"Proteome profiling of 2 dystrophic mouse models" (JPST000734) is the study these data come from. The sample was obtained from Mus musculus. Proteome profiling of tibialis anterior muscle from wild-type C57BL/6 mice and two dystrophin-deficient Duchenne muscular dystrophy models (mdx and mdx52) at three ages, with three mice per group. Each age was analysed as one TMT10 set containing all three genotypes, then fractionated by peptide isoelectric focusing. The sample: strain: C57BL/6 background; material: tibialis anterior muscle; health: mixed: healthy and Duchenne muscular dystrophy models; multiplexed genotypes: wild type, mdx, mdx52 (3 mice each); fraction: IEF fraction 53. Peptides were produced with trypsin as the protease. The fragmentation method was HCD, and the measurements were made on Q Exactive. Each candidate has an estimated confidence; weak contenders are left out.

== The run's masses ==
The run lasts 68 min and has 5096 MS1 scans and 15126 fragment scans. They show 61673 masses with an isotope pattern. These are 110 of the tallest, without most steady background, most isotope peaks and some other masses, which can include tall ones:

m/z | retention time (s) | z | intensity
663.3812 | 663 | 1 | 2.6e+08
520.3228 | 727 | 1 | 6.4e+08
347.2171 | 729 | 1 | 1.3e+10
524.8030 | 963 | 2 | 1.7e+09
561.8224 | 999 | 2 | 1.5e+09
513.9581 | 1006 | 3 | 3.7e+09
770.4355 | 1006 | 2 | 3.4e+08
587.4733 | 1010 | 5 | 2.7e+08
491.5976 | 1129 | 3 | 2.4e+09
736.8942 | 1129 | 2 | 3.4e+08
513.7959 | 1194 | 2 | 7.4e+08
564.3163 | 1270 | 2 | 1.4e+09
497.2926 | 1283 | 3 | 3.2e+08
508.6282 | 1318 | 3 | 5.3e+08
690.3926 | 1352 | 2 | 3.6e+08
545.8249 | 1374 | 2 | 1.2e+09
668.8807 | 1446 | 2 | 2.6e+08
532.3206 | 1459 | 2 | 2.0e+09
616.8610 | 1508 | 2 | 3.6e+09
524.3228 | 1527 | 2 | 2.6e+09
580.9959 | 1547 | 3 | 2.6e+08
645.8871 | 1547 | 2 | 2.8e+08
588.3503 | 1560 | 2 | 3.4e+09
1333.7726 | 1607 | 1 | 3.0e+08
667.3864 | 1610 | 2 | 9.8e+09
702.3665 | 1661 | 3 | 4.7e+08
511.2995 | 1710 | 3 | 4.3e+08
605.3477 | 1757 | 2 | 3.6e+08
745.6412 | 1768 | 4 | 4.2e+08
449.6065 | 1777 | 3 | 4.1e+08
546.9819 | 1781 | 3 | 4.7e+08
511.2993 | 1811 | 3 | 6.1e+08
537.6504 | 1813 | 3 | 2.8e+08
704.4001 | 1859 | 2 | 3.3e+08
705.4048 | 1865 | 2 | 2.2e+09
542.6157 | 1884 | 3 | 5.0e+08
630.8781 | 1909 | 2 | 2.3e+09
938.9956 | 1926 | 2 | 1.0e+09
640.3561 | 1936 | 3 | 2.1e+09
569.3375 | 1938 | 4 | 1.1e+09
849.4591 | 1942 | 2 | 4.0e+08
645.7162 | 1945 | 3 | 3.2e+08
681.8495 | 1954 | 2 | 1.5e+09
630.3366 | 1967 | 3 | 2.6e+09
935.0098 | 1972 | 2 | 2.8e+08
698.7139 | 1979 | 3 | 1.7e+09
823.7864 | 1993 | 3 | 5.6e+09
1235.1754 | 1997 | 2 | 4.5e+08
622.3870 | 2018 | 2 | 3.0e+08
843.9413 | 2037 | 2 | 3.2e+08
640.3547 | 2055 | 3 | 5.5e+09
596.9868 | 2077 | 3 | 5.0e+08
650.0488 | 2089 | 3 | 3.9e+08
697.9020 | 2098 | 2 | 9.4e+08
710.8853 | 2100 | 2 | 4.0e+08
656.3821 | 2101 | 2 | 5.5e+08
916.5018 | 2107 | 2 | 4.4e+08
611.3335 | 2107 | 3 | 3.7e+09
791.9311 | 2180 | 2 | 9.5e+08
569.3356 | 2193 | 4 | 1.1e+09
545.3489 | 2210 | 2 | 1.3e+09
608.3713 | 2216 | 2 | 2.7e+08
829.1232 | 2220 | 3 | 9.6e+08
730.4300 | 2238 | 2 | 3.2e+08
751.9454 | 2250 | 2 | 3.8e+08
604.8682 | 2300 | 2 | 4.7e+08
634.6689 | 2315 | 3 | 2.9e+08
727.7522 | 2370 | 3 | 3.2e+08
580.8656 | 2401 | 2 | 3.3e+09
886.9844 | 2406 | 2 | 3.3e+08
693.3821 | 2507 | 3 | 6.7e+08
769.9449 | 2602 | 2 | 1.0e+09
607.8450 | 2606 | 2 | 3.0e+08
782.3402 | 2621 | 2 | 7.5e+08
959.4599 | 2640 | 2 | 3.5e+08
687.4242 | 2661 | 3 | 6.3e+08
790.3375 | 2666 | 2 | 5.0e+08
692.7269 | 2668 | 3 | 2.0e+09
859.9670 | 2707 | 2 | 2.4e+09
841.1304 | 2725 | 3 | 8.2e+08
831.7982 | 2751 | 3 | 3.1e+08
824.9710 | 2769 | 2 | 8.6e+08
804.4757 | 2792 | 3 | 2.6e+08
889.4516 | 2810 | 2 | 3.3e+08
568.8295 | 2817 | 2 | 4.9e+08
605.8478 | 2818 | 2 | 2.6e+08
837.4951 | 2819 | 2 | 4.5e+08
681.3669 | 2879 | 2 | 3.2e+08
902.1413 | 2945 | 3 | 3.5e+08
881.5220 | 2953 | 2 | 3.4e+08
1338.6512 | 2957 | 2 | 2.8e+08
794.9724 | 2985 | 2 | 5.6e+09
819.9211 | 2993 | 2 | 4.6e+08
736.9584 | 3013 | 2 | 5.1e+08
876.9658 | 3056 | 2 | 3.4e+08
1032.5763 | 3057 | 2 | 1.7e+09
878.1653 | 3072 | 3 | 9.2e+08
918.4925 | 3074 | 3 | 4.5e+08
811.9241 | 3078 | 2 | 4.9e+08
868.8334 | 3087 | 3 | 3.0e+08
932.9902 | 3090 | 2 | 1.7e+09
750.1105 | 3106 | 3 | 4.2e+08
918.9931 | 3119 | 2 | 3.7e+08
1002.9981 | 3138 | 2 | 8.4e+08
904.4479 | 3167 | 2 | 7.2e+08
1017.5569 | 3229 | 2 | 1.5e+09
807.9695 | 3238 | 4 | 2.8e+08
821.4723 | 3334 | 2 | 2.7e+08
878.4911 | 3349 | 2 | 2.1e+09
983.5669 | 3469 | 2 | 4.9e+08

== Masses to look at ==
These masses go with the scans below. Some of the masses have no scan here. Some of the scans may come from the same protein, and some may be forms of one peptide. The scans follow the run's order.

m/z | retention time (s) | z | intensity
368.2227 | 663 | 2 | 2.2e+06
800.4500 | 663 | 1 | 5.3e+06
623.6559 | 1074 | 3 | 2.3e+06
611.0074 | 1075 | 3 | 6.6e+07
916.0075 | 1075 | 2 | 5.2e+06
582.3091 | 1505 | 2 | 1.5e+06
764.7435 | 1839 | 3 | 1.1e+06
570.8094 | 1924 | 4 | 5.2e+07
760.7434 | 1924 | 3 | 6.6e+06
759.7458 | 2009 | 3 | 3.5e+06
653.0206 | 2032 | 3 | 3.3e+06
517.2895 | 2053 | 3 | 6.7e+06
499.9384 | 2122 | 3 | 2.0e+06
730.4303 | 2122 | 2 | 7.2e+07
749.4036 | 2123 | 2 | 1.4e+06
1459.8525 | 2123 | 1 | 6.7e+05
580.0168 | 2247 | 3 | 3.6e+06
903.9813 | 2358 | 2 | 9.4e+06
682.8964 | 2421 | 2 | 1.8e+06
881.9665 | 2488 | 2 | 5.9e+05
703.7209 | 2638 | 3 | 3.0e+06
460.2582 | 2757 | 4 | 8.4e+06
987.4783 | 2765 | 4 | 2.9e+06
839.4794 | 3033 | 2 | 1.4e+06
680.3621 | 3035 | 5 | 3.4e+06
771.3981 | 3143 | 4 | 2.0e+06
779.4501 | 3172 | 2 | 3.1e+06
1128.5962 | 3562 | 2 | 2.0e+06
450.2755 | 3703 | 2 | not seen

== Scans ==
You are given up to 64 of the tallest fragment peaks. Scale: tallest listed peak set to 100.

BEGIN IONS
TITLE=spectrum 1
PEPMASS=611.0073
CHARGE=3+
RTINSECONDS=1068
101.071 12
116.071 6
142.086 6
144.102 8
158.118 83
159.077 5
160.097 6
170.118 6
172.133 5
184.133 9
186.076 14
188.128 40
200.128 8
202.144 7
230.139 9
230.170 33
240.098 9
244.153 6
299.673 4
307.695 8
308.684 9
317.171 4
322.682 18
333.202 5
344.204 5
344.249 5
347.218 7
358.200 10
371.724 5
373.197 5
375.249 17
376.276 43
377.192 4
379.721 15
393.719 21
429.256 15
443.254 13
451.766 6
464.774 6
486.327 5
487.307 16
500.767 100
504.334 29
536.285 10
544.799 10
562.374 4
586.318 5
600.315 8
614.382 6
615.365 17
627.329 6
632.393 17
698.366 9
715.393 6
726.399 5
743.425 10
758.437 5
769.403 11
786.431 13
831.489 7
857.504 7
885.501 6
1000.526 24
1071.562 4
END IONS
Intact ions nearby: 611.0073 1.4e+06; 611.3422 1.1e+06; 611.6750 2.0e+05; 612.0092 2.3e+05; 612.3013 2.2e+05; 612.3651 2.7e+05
Suggested sequence: [TMT6plex]-REEAAVDAQQQK[TMT6plex]
Confidence in the match: confident
Next best: none found
Fragment assignments: b7²⁺ = 500.77, y1 = 376.28, tag ion = 230.17, y2 = 504.33, b7 = 1000.53, b5²⁺ = 393.72, b3²⁺ = 322.68, y3 = 632.39, y3-NH3 = 615.37, y2-NH3 = 487.31, b6²⁺ = 443.25, b5 = 786.43, immonium Q = 101.07, b5-NH3 = 769.40, b8²⁺ = 536.29, y4-NH3 = 743.43, b4²⁺ = 358.20, b4-NH3 = 698.37, b9²⁺ = 600.32, a6 = 857.50, y5 = 831.49, y3-H2O = 614.38, b4 = 715.39, b3-NH3 = 627.33, b6 = 885.50, a5 = 758.44, y2-H2O = 486.33, b8 = 1071.56

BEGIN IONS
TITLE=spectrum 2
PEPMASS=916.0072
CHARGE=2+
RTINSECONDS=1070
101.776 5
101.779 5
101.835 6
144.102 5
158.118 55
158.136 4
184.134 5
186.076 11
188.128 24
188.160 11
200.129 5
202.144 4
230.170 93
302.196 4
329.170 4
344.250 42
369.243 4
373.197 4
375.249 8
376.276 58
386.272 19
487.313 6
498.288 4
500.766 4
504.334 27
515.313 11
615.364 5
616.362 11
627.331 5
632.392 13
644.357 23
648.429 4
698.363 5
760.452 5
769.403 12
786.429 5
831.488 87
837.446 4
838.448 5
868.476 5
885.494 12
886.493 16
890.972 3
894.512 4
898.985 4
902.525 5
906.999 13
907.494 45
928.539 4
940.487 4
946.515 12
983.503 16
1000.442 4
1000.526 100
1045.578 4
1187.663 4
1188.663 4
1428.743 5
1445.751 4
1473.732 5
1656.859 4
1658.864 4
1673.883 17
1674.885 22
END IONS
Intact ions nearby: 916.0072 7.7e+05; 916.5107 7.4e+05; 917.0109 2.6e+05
Same neutral mass as scan 1, at another charge and at about the same time. Recurring here: that scan's b5, b6, b7, b7²⁺, y1, y2, y3 and y5.
Suggested sequence: [TMT6plex]-REEAAVDAQQQK[TMT6plex]
Confidence in the match: confident
Next best: none found
Fragment assignments: b7 = 1000.53, tag ion = 230.17, y5 = 831.49, y1 = 376.28, parent-NH3²⁺ = 907.49, y2 = 504.33, b3 = 644.36, b1 = 386.27, b7-NH3 = 983.50, parent-H2O²⁺ = 907.00, y3 = 632.39, y6 = 946.52, b5-NH3 = 769.40, b6 = 885.49, a3 = 616.36, b2 = 515.31, y4 = 760.45, b4-NH3 = 698.36, b5 = 786.43, b6-NH3 = 868.48, y3-NH3 = 615.36, b3-NH3 = 627.33, b2-NH3 = 498.29, y7 = 1045.58, y9 M+1 = 1188.66, b7²⁺ = 500.77, y11 = 1445.75, y9 = 1187.66

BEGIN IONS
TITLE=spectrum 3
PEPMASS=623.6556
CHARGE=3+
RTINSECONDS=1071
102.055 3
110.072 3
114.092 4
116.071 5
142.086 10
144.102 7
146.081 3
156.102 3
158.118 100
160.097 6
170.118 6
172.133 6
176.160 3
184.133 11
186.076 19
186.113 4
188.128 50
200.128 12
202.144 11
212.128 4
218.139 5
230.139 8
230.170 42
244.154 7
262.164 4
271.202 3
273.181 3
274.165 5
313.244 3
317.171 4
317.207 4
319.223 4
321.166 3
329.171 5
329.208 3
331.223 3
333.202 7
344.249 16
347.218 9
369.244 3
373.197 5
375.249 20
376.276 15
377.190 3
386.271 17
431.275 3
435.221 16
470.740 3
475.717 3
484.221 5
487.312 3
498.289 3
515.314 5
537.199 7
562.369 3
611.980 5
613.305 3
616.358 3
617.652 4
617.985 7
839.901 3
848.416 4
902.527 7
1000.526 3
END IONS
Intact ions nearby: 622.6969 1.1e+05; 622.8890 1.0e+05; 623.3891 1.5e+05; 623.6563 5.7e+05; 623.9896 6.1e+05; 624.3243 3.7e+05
Suggested sequence: unassigned

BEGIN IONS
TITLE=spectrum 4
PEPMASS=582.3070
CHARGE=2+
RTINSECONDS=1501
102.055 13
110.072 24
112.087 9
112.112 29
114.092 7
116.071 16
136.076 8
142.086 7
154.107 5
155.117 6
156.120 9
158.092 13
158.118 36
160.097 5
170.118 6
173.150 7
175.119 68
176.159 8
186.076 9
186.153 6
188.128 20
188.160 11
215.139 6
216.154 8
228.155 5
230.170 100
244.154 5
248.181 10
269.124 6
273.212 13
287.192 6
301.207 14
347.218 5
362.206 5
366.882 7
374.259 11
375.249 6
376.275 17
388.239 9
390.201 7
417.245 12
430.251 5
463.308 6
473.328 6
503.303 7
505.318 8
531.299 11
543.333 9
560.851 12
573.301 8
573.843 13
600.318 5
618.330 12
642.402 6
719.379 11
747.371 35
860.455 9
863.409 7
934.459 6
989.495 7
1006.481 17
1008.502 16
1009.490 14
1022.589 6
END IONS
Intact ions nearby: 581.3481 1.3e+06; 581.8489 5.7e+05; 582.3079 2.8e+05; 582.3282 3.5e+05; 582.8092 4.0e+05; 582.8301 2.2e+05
Suggested sequence: [TMT6plex]-ASE[Methyl]SELER
Confidence in the match: fairly confident
Next best: none found
Fragment assignments: tag ion = 230.17, y1 = 175.12, b5 = 747.37, b1 = 301.21, immonium E = 102.06, a1 = 273.21, y1-NH3 = 158.09, b4 = 618.33, y3 = 417.25, b3 = 531.30, a5 = 719.38, b6 = 860.46, b2 = 388.24, immonium R-NH3 = 112.09, parent-H2O²⁺ = 573.30, y7 = 863.41, a3 = 503.30, b7 = 989.50, b4-H2O = 600.32

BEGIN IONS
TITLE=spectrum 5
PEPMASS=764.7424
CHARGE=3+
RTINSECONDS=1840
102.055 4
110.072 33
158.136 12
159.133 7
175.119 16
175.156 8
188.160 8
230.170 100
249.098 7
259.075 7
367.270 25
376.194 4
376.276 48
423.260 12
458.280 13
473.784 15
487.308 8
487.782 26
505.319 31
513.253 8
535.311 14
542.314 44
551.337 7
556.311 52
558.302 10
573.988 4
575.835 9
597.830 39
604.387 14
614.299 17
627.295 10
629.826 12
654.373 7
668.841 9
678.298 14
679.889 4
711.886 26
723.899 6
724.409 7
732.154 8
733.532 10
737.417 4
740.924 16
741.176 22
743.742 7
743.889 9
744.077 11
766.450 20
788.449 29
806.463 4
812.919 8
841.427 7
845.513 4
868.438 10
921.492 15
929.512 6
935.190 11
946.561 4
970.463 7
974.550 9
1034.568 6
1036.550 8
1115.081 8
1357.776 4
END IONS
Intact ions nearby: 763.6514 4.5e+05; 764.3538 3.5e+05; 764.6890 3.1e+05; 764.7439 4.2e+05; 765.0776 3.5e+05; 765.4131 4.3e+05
Suggested sequence: [TMT6plex]-K[TMT6plex]EEEHM[Oxidation]IDW[Oxidation]VEK[TMT6plex]
Confidence in the match: fairly confident
Next best: none found
Fragment assignments: tag ion = 230.17, b5²⁺ = 556.31, y1 = 376.28, immonium H = 110.07, y2 = 505.32, y4-H2O = 788.45, b4²⁺ = 487.78, y5 = 921.49, y3 = 604.39, b3²⁺ = 423.26, b6²⁺ = 629.83, b4 = 974.55, b8²⁺ = 743.89, y2-H2O = 487.31, y6 = 1034.57, immonium E = 102.06, a4 = 946.56, b3 = 845.51, y4 = 806.46

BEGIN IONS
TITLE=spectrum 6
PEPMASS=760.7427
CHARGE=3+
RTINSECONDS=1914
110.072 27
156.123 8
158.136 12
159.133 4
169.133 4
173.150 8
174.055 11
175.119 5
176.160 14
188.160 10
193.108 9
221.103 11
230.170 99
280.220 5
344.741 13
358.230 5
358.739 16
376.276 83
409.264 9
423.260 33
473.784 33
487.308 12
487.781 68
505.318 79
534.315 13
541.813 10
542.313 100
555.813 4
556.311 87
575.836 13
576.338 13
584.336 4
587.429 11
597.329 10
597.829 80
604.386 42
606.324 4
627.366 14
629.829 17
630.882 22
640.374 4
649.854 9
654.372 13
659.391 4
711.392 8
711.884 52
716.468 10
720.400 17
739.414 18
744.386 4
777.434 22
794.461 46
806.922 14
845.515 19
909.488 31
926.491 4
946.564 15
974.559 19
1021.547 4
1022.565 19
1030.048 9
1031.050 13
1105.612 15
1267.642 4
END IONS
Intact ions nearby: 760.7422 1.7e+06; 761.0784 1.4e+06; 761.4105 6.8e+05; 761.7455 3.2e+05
Compared with scan 5, this peptide measures about 12.00 Da lighter. Recurring here: that scan's b3²⁺, b4, b4²⁺, b5²⁺, b6²⁺, y1, y2 and y3. Shifted by that mass: scan 5's y4 to 794.46, y5 to 909.49, y6 to 1022.57.
Suggested sequence: [TMT6plex]-K[TMT6plex]EEEHM[Oxidation]IDW[Trp->Kynurenin]VEK[TMT6plex]
Confidence in the match: fairly confident
Next best: none found
Fragment assignments: tag ion = 230.17, b5²⁺ = 556.31, y1 = 376.28, y2 = 505.32, b4²⁺ = 487.78, y4 = 794.46, y3 = 604.39, b3²⁺ = 423.26, y5 = 909.49, immonium H = 110.07, y4-NH3 = 777.43, b3 = 845.52, b4 = 974.56, y6 = 1022.57, parent-CH4SO³⁺ = 739.41, b6²⁺ = 629.83, b2²⁺ = 358.74, y7-CH4SO = 1105.61, a4 = 946.56, y2-H2O = 487.31, b1 = 587.43, b2 = 716.47

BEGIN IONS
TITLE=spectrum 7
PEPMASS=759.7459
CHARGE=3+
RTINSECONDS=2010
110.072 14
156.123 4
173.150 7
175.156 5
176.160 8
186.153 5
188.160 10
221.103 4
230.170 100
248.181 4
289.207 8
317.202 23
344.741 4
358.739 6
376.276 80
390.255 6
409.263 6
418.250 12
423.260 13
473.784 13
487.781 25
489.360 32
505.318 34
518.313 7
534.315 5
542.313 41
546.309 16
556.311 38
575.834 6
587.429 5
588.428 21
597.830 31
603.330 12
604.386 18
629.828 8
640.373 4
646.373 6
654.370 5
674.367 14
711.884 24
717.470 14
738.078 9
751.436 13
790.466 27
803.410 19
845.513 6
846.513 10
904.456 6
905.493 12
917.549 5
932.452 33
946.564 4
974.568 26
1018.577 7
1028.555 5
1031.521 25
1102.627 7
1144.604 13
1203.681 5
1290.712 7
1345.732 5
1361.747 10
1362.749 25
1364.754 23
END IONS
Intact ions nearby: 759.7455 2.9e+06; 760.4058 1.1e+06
Suggested sequence: [TMT6plex]-K[TMT6plex]EEEHM[Oxidation]IDWVEK[TMT6plex] picked at isotope +1
Confidence in the match: confident
Next best: none found
Fragment assignments: tag ion = 230.17, y1 = 376.28, b5²⁺ = 556.31, y2 = 505.32, y4 = 790.47, b4²⁺ = 487.78, b1 M+1 = 588.43, y3 = 604.39, immonium H = 110.07, b3²⁺ = 423.26, y5 = 905.49, b3 M+1 = 846.51, parent-CH4SO³⁺ = 738.08, b6²⁺ = 629.83, y6 = 1018.58, b3 = 845.51, b2²⁺ = 358.74, b1 = 587.43

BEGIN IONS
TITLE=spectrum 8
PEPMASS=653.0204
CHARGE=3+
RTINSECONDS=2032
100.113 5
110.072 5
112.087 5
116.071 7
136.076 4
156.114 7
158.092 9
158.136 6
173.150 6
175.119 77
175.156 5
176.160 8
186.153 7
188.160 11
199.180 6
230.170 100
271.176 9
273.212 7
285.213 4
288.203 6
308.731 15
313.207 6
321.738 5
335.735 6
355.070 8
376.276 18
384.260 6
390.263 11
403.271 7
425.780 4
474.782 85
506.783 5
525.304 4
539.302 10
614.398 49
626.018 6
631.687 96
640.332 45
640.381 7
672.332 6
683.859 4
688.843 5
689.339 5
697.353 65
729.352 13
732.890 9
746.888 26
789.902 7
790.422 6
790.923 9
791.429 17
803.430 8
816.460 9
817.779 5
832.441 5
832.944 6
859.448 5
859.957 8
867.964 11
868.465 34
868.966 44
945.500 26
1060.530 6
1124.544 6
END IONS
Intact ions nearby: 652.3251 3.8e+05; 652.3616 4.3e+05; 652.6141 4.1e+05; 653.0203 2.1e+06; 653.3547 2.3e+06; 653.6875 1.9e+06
Suggested sequence: [TMT6plex]-M[Oxidation]K[TMT6plex]YDESDNVLIR
Confidence in the match: confident
Next best: none found
Fragment assignments: tag ion = 230.17, parent-CH4SO³⁺ = 631.69, y1 = 175.12, y5 = 614.40, y8 = 945.50, b8²⁺ = 729.35, y7 = 816.46, y1-NH3 = 158.09, y2-NH3 = 271.18, y11²⁺ = 790.92, b7²⁺ = 672.33, y9 = 1060.53, y3-NH3 = 384.26, y2 = 288.20, b4²⁺ = 506.78, immonium R-NH3 = 112.09, immonium Y = 136.08

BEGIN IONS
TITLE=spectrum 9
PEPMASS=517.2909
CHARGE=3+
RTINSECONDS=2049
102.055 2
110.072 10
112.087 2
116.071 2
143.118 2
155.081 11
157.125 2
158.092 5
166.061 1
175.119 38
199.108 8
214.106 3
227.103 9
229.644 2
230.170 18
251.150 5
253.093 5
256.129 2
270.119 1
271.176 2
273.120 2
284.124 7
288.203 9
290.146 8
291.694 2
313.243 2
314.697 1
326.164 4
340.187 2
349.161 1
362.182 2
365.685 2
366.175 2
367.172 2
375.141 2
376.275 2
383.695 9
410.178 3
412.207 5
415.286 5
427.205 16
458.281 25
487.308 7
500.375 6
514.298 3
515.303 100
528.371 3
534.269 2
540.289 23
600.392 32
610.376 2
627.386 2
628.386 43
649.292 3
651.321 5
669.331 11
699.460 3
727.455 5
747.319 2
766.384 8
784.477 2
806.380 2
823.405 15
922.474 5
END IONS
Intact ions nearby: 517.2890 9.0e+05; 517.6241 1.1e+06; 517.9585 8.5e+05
Suggested sequence: [TMT6plex]-K[Succinyl]GLVGPELHDR
Confidence in the match: fairly confident
Next best: none found
Fragment assignments: b2 = 515.30, b3 = 628.39, y1 = 175.12, a3 = 600.39, b1 = 458.28, y4 = 540.29, tag ion = 230.17, y3 = 427.21, y7 = 823.41, internal GP = 155.08, y5 = 669.33, immonium H = 110.07, y6²⁺ = 383.70, internal PE = 227.10, y2 = 290.15, internal PE-CO = 199.11, y6 = 766.38, a2 = 487.31, internal GPE = 284.12, internal HD = 253.09, y7²⁺ = 412.21, b4 = 727.46, internal LH = 251.15, y5-H2O = 651.32, y8 = 922.47, y1-NH3 = 158.09, y5-H2O²⁺ = 326.16, y3²⁺ = 214.11, y3-NH3 = 410.18, a4 = 699.46, b5 = 784.48, b3-H2O = 610.38, internal LHD = 366.18, immonium R-NH3 = 112.09, internal PEL = 340.19, b1²⁺ = 229.64, immonium E = 102.06, y2-NH3 = 273.12, y7-NH3 = 806.38, b3²⁺ = 314.70

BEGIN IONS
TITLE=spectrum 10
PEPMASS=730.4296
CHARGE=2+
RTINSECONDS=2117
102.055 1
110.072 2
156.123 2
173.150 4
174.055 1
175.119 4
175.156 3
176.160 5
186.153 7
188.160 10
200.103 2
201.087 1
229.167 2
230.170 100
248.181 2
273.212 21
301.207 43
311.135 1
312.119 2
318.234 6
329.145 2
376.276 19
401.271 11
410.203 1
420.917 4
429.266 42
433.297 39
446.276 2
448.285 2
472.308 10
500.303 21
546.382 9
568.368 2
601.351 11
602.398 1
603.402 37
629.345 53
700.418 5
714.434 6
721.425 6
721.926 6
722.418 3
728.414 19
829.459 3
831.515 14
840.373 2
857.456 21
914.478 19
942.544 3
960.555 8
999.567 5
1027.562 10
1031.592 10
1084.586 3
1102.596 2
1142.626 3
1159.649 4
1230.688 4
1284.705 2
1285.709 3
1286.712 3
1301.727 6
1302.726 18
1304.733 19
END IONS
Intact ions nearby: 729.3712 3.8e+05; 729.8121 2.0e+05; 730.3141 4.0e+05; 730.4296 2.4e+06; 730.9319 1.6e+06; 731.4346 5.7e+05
Suggested sequence: [TMT6plex]-AQAEVEGLGK[TMT6plex]
Confidence in the match: confident
Next best: none found
Fragment assignments: tag ion = 230.17, b4 = 629.35, b1 = 301.21, b2 = 429.27, y2 = 433.30, y4 = 603.40, a1 = 273.21, b3 = 500.30, b6 = 857.46, b5 = 728.41, y1 = 376.28, b7 = 914.48, y6 = 831.52, a4 = 601.35, a2 = 401.27, y8 = 1031.59, a3 = 472.31, b8 = 1027.56, y3 = 546.38, y7 = 960.56, parent-H2O²⁺ M+1 = 721.93, parent-H2O²⁺ = 721.43, y5-H2O = 714.43, a8 = 999.57, a5 = 700.42, y9 = 1159.65, b9 = 1084.59, y9-NH3 = 1142.63, y7-H2O = 942.54, a6 = 829.46, internal QA = 200.10, internal QAE = 329.15, immonium E = 102.06, internal QAE-H2O = 311.14, internal AE = 201.09

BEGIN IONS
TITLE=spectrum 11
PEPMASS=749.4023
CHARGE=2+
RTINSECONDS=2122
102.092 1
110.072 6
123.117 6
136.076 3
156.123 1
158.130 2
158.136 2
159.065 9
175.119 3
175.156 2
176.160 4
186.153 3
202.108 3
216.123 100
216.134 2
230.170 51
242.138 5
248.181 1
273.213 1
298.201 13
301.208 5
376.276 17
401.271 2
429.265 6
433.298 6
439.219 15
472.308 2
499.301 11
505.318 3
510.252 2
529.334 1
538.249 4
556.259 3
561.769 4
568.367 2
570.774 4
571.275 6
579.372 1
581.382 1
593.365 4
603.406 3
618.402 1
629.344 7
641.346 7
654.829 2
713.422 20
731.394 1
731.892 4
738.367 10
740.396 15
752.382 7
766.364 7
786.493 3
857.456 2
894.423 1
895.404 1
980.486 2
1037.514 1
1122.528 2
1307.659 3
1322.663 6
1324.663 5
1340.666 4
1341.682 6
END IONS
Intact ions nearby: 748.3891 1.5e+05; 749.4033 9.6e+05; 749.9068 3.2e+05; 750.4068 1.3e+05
Relative to scan 10, the neutral mass is about 37.95 Da heavier. Recurring here: scan 10's b1, b2, y1, y2 and y4. Shifted by that mass: that scan's b5 to 766.36, b6 to 895.40, b9 to 1122.53.
Suggested sequence: [TMT6plex]-AQAEVEGLGK[TMT6plex] plus a calcium ion in place of two protons (+37.947 Da), site not determined
Confidence in the match: leaning
Next best: none found
Fragment assignments: tag ion = 230.17, y1 = 376.28, parent-H2O²⁺ = 740.40, a5 = 738.37, b5 = 766.36, y2 = 433.30, b2 = 429.27, b1 = 301.21, y4 = 603.41, b9 = 1122.53, a2 = 401.27, a3 = 472.31, y7-H2O = 980.49, a1 = 273.21, b6 = 895.40

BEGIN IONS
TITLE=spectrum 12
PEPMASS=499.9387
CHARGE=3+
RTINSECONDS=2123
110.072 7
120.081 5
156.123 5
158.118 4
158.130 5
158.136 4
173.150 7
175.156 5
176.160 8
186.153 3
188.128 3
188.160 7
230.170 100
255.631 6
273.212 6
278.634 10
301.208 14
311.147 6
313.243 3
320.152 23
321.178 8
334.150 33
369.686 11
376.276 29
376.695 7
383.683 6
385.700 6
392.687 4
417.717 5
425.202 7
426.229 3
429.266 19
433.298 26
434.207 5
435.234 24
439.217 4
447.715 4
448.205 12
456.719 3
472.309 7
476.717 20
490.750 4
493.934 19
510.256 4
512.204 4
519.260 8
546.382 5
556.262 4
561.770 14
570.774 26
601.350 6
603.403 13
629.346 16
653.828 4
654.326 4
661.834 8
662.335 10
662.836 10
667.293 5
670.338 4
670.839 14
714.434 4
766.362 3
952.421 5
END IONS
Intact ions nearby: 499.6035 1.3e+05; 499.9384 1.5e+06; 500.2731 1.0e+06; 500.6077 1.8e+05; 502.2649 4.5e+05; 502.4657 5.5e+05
Relative to scan 10, the neutral mass is about 37.95 Da heavier. Shared peaks include that scan's b1, b2, y1, y2, y3 and y4. Moved by the same mass: scan 10's b4 to 667.29, b5 to 766.36, b7 to 952.42.
Suggested sequence: [TMT6plex]-AQAEVEGLGK[TMT6plex] + a calcium ion in place of two protons (+37.947 Da) (site open)
Confidence in the match: fairly confident
Next best: none found
Fragment assignments: tag ion = 230.17, y1 = 376.28, y2 = 433.30, b2 = 429.27, parent-H2O³⁺ = 493.93, b1 = 301.21, y4 = 603.40, a3 = 472.31, a1 = 273.21, b4 = 667.29, b7 = 952.42, y3 = 546.38, y7-H2O²⁺ = 490.75, y5-H2O = 714.43, b5 = 766.36

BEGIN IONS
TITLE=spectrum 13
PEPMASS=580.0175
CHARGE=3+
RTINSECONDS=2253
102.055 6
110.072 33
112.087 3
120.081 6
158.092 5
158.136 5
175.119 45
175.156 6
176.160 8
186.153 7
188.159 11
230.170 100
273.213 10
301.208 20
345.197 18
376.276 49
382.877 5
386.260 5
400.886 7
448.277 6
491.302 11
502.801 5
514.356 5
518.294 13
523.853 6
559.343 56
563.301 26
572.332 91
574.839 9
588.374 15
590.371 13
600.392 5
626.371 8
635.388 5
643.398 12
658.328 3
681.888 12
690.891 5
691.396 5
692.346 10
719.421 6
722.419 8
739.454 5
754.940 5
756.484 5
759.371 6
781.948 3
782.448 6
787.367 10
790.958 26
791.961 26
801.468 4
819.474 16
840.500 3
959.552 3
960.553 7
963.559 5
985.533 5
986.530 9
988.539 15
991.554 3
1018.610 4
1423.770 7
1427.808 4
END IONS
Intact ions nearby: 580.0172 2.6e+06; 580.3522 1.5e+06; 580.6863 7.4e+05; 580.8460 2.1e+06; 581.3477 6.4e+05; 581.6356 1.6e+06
Suggested sequence: [TMT6plex]-AFDEVK[TMT6plex]VDK[TMT6plex]
Confidence in the match: confident
Next best: none found
Fragment assignments: tag ion = 230.17, y1 = 376.28, b3 = 563.30, b1 = 301.21, y6²⁺ = 588.37, y3 = 590.37, b8²⁺ = 681.89, y2 = 491.30, b4 = 692.35, a1 = 273.21, b6²⁺ = 574.84, b2 = 448.28, y5²⁺ = 523.85, immonium E = 102.06, immonium F = 120.08, y8²⁺ = 719.42

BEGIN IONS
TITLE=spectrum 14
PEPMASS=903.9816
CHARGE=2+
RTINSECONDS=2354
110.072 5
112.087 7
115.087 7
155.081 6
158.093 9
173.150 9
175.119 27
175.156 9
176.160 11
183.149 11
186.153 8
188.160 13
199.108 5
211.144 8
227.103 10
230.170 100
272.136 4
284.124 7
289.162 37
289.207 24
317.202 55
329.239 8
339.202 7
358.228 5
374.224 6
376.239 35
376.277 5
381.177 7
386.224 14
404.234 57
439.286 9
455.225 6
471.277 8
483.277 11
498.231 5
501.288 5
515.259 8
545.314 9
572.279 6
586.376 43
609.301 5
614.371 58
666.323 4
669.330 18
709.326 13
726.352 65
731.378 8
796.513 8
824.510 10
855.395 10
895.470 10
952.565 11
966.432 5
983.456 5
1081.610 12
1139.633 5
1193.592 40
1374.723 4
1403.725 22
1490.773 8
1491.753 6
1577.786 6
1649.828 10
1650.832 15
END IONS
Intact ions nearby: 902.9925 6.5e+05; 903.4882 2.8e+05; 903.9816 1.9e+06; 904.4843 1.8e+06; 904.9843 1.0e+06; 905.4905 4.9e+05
Suggested sequence: [TMT6plex]-SSPLPLQEGPGPEGGR
Confidence in the match: confident
Next best: none found
Fragment assignments: tag ion = 230.17, y8 = 726.35, b4 = 614.37, b2 = 404.23, b1 = 317.20, a4 = 586.38, y12 = 1193.59, y3 = 289.16, a2 = 376.24, y1 = 175.12, a1 = 289.21, y14 = 1403.73, y7 = 669.33, b2-H2O = 386.22, y8-NH3 = 709.33, b8 = 1081.61, b3-H2O = 483.28, internal PL-CO = 183.15, b7 = 952.57, parent-NH3²⁺ = 895.47, b6 = 824.51, y9 = 855.40, internal PE = 227.10, y1-NH3 = 158.09, a6 = 796.51, internal PL = 211.14, y15 = 1490.77, y5 = 515.26, internal EGP = 284.12, internal PLQ = 339.20, internal PGPE = 381.18, immonium R-NH3 = 112.09, internal GP = 155.08, y6 = 572.28, y10 = 983.46, y10-NH3 = 966.43, b3 = 501.29, y5-NH3 = 498.23, internal PE-CO = 199.11, y3-NH3 = 272.14

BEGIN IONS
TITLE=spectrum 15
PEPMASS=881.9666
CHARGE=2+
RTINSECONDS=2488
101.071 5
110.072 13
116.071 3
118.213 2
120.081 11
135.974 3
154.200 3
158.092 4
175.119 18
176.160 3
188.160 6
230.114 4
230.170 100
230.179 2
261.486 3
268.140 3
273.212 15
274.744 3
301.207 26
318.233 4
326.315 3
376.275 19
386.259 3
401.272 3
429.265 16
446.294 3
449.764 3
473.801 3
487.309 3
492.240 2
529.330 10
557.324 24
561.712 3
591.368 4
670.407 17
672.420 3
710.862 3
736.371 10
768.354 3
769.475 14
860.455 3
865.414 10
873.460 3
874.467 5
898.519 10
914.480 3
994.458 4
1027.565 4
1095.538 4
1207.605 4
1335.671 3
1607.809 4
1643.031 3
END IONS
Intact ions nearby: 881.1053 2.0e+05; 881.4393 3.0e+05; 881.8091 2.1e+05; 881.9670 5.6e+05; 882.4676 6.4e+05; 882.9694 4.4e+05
Suggested sequence: [TMT6plex]-AQQLVEETQGFQR
Confidence in the match: confident
Next best: none found
Fragment assignments: tag ion = 230.17, b1 = 301.21, b3 = 557.32, y1 = 175.12, b4 = 670.41, b2 = 429.27, a1 = 273.21, b5 = 769.48, immonium F = 120.08, y7 = 865.41, b6 = 898.52, a3 = 529.33, y6 = 736.37, immonium Q = 101.07, y1-NH3 = 158.09, b7 = 1027.57, internal TQ = 230.11, y8 = 994.46, parent-NH3²⁺ = 873.46, a2 = 401.27

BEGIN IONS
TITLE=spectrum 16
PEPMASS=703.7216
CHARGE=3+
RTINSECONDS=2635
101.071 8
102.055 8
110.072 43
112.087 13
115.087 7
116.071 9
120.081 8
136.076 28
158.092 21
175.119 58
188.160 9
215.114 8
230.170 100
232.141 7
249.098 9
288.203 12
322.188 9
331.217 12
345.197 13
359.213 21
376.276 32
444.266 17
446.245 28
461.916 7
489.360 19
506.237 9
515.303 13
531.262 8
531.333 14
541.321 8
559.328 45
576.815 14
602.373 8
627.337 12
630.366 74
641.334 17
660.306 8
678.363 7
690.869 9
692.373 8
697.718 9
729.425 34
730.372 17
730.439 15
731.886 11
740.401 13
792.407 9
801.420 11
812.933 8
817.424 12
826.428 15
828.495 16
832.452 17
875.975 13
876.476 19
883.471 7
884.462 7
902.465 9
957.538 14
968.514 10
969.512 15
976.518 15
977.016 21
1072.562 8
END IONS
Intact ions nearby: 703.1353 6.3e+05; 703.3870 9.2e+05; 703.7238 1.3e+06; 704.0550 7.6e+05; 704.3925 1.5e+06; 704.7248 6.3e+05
Suggested sequence: [TMT6plex]-ESLAPPGRDEVPSSLLGR
Confidence in the match: confident
Next best: none found
Fragment assignments: tag ion = 230.17, b4 = 630.37, y1 = 175.12, b3 = 559.33, y7 = 729.43, b2 = 446.25, y1-NH3 = 158.09, b1 = 359.21, y17²⁺ M+1 = 876.48, y16²⁺ = 832.45, b10²⁺ = 641.33, y8 = 828.50, b14²⁺ = 826.43, a3 = 531.33, y9 = 957.54, b9²⁺ = 576.82, immonium R-NH3 = 112.09, y14²⁺ = 740.40, y17²⁺ = 875.98, a1 = 331.22, b14-H2O²⁺ = 817.42, y14-NH3²⁺ = 731.89, b11²⁺ = 690.87, parent-H2O³⁺ = 697.72, immonium E = 102.06, y2-NH3 = 215.11, y10 = 1072.56, a4 = 602.37, b3-H2O = 541.32, y2 = 232.14

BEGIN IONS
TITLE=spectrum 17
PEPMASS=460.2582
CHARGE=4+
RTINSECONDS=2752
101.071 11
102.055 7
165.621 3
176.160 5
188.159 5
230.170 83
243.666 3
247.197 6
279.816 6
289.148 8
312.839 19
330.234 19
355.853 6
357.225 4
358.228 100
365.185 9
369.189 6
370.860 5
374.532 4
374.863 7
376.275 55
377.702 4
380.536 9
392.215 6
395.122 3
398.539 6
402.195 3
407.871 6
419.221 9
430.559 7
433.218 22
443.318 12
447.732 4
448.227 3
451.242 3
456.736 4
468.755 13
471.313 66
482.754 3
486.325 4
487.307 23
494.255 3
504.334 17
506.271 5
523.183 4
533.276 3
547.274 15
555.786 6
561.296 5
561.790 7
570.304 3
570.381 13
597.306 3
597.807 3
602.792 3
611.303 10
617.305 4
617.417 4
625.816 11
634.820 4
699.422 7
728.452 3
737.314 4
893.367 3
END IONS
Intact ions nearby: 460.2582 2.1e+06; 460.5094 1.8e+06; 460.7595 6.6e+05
Suggested sequence: unidentified

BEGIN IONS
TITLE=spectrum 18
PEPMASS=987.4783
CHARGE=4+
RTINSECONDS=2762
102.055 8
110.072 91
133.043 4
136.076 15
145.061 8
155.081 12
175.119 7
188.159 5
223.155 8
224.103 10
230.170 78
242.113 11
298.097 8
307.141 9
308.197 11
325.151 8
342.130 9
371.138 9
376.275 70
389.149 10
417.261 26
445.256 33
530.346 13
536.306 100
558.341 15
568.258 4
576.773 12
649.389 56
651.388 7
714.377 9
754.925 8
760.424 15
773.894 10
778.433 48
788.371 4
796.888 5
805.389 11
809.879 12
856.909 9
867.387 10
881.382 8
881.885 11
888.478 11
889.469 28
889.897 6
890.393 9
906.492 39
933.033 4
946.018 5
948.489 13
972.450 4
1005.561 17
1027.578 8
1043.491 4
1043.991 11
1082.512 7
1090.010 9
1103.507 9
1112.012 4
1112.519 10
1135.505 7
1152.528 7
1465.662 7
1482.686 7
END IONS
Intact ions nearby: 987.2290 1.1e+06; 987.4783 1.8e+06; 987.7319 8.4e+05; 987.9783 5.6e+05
Suggested sequence: no confident match

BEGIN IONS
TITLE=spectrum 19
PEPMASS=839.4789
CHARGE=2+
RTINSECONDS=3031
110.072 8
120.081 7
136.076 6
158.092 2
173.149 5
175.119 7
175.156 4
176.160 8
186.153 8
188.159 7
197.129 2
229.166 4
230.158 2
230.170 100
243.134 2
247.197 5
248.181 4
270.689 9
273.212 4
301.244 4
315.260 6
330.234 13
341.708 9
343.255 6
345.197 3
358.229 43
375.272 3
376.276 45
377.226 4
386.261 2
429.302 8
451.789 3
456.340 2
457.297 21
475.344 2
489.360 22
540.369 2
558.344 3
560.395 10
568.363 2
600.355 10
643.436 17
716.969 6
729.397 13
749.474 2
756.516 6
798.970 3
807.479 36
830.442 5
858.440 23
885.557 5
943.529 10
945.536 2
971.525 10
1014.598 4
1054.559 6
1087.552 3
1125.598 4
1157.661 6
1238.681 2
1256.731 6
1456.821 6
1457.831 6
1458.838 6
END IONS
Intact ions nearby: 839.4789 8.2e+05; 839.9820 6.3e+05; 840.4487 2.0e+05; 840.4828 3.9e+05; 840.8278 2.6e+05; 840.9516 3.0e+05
Suggested sequence: [TMT6plex]-QVE[Methyl]EEIM[Oxidation]ALK[TMT6plex]
Confidence in the match: fairly confident
Next best: none found
Fragment assignments: tag ion = 230.17, y1 = 376.28, b1 = 358.23, parent-CH4SO²⁺ = 807.48, b5 = 858.44, y2 = 489.36, b2 = 457.30, y4-CH4SO = 643.44, a1 = 330.23, b4 = 729.40, y3 = 560.40, a6 = 943.53, b3 = 600.36, b6 = 971.53, a2 = 429.30, b7-CH4SO = 1054.56, y8-CH4SO = 1157.66, y9-CH4SO = 1256.73, y5-CH4SO = 756.52, a5 = 830.44, y6-CH4SO = 885.56, b8-CH4SO = 1125.60, y7-CH4SO = 1014.60, b9-CH4SO = 1238.68

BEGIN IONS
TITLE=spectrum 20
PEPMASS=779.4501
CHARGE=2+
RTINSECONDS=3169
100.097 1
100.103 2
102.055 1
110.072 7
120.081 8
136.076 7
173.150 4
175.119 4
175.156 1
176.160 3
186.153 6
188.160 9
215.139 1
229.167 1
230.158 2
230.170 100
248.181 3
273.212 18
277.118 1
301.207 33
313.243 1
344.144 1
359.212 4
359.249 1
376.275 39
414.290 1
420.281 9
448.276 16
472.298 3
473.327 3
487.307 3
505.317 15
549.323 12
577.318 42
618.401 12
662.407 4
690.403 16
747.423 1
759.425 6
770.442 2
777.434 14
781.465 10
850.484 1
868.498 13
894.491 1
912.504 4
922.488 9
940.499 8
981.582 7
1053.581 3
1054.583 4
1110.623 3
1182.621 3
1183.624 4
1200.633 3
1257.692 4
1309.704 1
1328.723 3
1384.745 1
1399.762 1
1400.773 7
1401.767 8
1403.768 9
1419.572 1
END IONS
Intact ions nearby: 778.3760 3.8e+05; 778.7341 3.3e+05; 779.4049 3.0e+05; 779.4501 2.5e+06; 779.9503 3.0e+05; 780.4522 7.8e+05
Suggested sequence: [TMT6plex]-AFELSYLEK[TMT6plex]
Confidence in the match: confident
Next best: none found
Fragment assignments: tag ion = 230.17, b3 = 577.32, y1 = 376.28, b1 = 301.21, a1 = 273.21, b2 = 448.28, b4 = 690.40, y2 = 505.32, b5 = 777.43, y5 = 868.50, y3 = 618.40, a3 = 549.32, y4 = 781.47, a2 = 420.28, b6-H2O = 922.49, b6 = 940.50, immonium F = 120.08, y6 = 981.58, immonium Y = 136.08, b5-H2O = 759.43, a4 = 662.41, a6 = 912.50, y8 = 1257.69, b8 M+1 = 1183.62, b7 M+1 = 1054.58, b7 = 1053.58, b8 = 1182.62, y7 = 1110.62, y2-H2O = 487.31, parent-H2O²⁺ = 770.44, y5-H2O = 850.48, y1-NH3 = 359.25, immonium E = 102.06, internal FE = 277.12

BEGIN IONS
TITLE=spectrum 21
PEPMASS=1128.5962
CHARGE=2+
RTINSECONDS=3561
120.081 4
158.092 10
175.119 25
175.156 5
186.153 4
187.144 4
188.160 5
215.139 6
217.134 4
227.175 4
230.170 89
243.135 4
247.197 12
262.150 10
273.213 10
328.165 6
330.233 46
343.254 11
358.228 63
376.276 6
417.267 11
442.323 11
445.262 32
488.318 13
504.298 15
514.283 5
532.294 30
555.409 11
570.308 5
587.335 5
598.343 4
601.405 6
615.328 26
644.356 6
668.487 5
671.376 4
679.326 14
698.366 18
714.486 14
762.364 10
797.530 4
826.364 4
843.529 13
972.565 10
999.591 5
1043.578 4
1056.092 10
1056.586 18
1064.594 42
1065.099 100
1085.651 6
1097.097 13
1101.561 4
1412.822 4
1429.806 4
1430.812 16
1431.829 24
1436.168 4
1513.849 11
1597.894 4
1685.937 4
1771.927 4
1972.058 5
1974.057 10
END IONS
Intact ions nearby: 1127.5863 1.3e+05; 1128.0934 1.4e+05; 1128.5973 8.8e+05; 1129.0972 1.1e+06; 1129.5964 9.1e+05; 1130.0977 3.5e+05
Suggested sequence: [TMT6plex]-QSSM[Oxidation]M[Oxidation]PFTLEELILLSR
Confidence in the match: confident
Next best: none found
Fragment assignments: tag ion = 230.17, b1 = 358.23, a1 = 330.23, b2 = 445.26, b3 = 532.29, b4-CH4SO = 615.33, y1 = 175.12, y12 = 1430.81, a3 = 504.30, b4 = 679.33, y6 = 714.49, y4 = 488.32, y7 = 843.53, a2 = 417.27, y1-NH3 = 158.09, y8 = 972.57, b5-CH4SO = 762.36, y2 = 262.15, y9 = 1085.65, y5 = 601.41, b3-H2O = 514.28, b5 = 826.36, y12-H2O = 1412.82, immonium F = 120.08

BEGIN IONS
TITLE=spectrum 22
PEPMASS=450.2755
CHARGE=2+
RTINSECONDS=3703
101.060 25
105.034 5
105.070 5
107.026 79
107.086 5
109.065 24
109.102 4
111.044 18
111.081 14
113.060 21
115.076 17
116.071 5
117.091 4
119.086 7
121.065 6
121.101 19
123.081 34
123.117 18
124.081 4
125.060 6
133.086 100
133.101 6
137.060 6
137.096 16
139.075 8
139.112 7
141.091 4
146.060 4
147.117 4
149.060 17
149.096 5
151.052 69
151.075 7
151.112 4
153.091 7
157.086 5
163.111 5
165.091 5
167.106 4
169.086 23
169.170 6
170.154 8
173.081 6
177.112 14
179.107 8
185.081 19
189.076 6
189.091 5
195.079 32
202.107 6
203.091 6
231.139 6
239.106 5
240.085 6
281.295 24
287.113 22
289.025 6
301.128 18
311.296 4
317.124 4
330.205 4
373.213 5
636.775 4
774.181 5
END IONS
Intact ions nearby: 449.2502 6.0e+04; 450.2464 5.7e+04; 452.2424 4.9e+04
Suggested sequence: unassigned

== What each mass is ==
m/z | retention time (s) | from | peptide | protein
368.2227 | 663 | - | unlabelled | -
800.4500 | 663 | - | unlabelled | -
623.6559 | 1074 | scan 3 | unlabelled | -
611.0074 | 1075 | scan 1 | [TMT6plex]-REEAAVDAQQQK[TMT6plex] | Plec
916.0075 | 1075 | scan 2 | [TMT6plex]-REEAAVDAQQQK[TMT6plex] | Plec
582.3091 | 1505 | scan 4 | [TMT6plex]-ASE[Methyl]SELER | Plec
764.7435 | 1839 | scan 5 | [TMT6plex]-K[TMT6plex]EEEHM[Oxidation]IDW[Oxidation]VEK[TMT6plex] | Atp5pb
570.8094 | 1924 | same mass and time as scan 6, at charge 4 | [TMT6plex]-K[TMT6plex]EEEHM[Oxidation]IDW[Trp->Kynurenin]VEK[TMT6plex] | Atp5pb
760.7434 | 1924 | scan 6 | [TMT6plex]-K[TMT6plex]EEEHM[Oxidation]IDW[Trp->Kynurenin]VEK[TMT6plex] | Atp5pb
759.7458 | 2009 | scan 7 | [TMT6plex]-K[TMT6plex]EEEHM[Oxidation]IDWVEK[TMT6plex] picked at isotope +1 | Atp5pb
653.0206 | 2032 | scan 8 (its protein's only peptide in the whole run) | [TMT6plex]-M[Oxidation]K[TMT6plex]YDESDNVLIR | Timm44 (rests on one peptide)
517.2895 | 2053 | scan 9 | [TMT6plex]-K[Succinyl]GLVGPELHDR | Plec
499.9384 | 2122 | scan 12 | [TMT6plex]-AQAEVEGLGK[TMT6plex] plus a calcium ion in place of two protons (+37.947 Da), site not determined | Plec
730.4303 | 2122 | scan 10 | [TMT6plex]-AQAEVEGLGK[TMT6plex] | Plec
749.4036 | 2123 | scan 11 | [TMT6plex]-AQAEVEGLGK[TMT6plex] and a calcium ion in place of two protons (+37.947 Da), position not fixed by the fragments (uncertain) | Plec, if the peptide is right
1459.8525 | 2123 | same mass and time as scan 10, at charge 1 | [TMT6plex]-AQAEVEGLGK[TMT6plex] | Plec
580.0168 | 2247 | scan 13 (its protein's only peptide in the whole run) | [TMT6plex]-AFDEVK[TMT6plex]VDK[TMT6plex] | Plekho2 (rests on one peptide)
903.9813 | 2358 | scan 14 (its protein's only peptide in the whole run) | [TMT6plex]-SSPLPLQEGPGPEGGR | Coro7 (rests on one peptide)
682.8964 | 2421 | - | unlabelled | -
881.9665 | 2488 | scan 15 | [TMT6plex]-AQQLVEETQGFQR | Plec
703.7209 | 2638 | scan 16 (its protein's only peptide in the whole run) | [TMT6plex]-ESLAPPGRDEVPSSLLGR | Nr3c1 (rests on one peptide)
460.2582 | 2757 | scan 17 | unlabelled | -
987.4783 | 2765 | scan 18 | unlabelled | -
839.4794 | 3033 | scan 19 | [TMT6plex]-QVE[Methyl]EEIM[Oxidation]ALK[TMT6plex] | Plec
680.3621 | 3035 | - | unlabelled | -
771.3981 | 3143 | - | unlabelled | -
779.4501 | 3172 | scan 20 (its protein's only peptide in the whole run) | [TMT6plex]-AFELSYLEK[TMT6plex] | Fhod3 (rests on one peptide)
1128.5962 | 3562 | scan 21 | [TMT6plex]-QSSM[Oxidation]M[Oxidation]PFTLEELILLSR | Ube3c
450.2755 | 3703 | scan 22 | unlabelled | -

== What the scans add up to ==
- Scans 1, 2, 4, 9, 10, 12, 15 and 19: 6 peptides of Plectin (Plec, Q9QXS1). These scans cover residues 1174-1183, 1549-1560, 2046-2053, 2067-2076, 2499-2511 and 3894-3904 of its 4691 residues. Scan 11 may belong here too.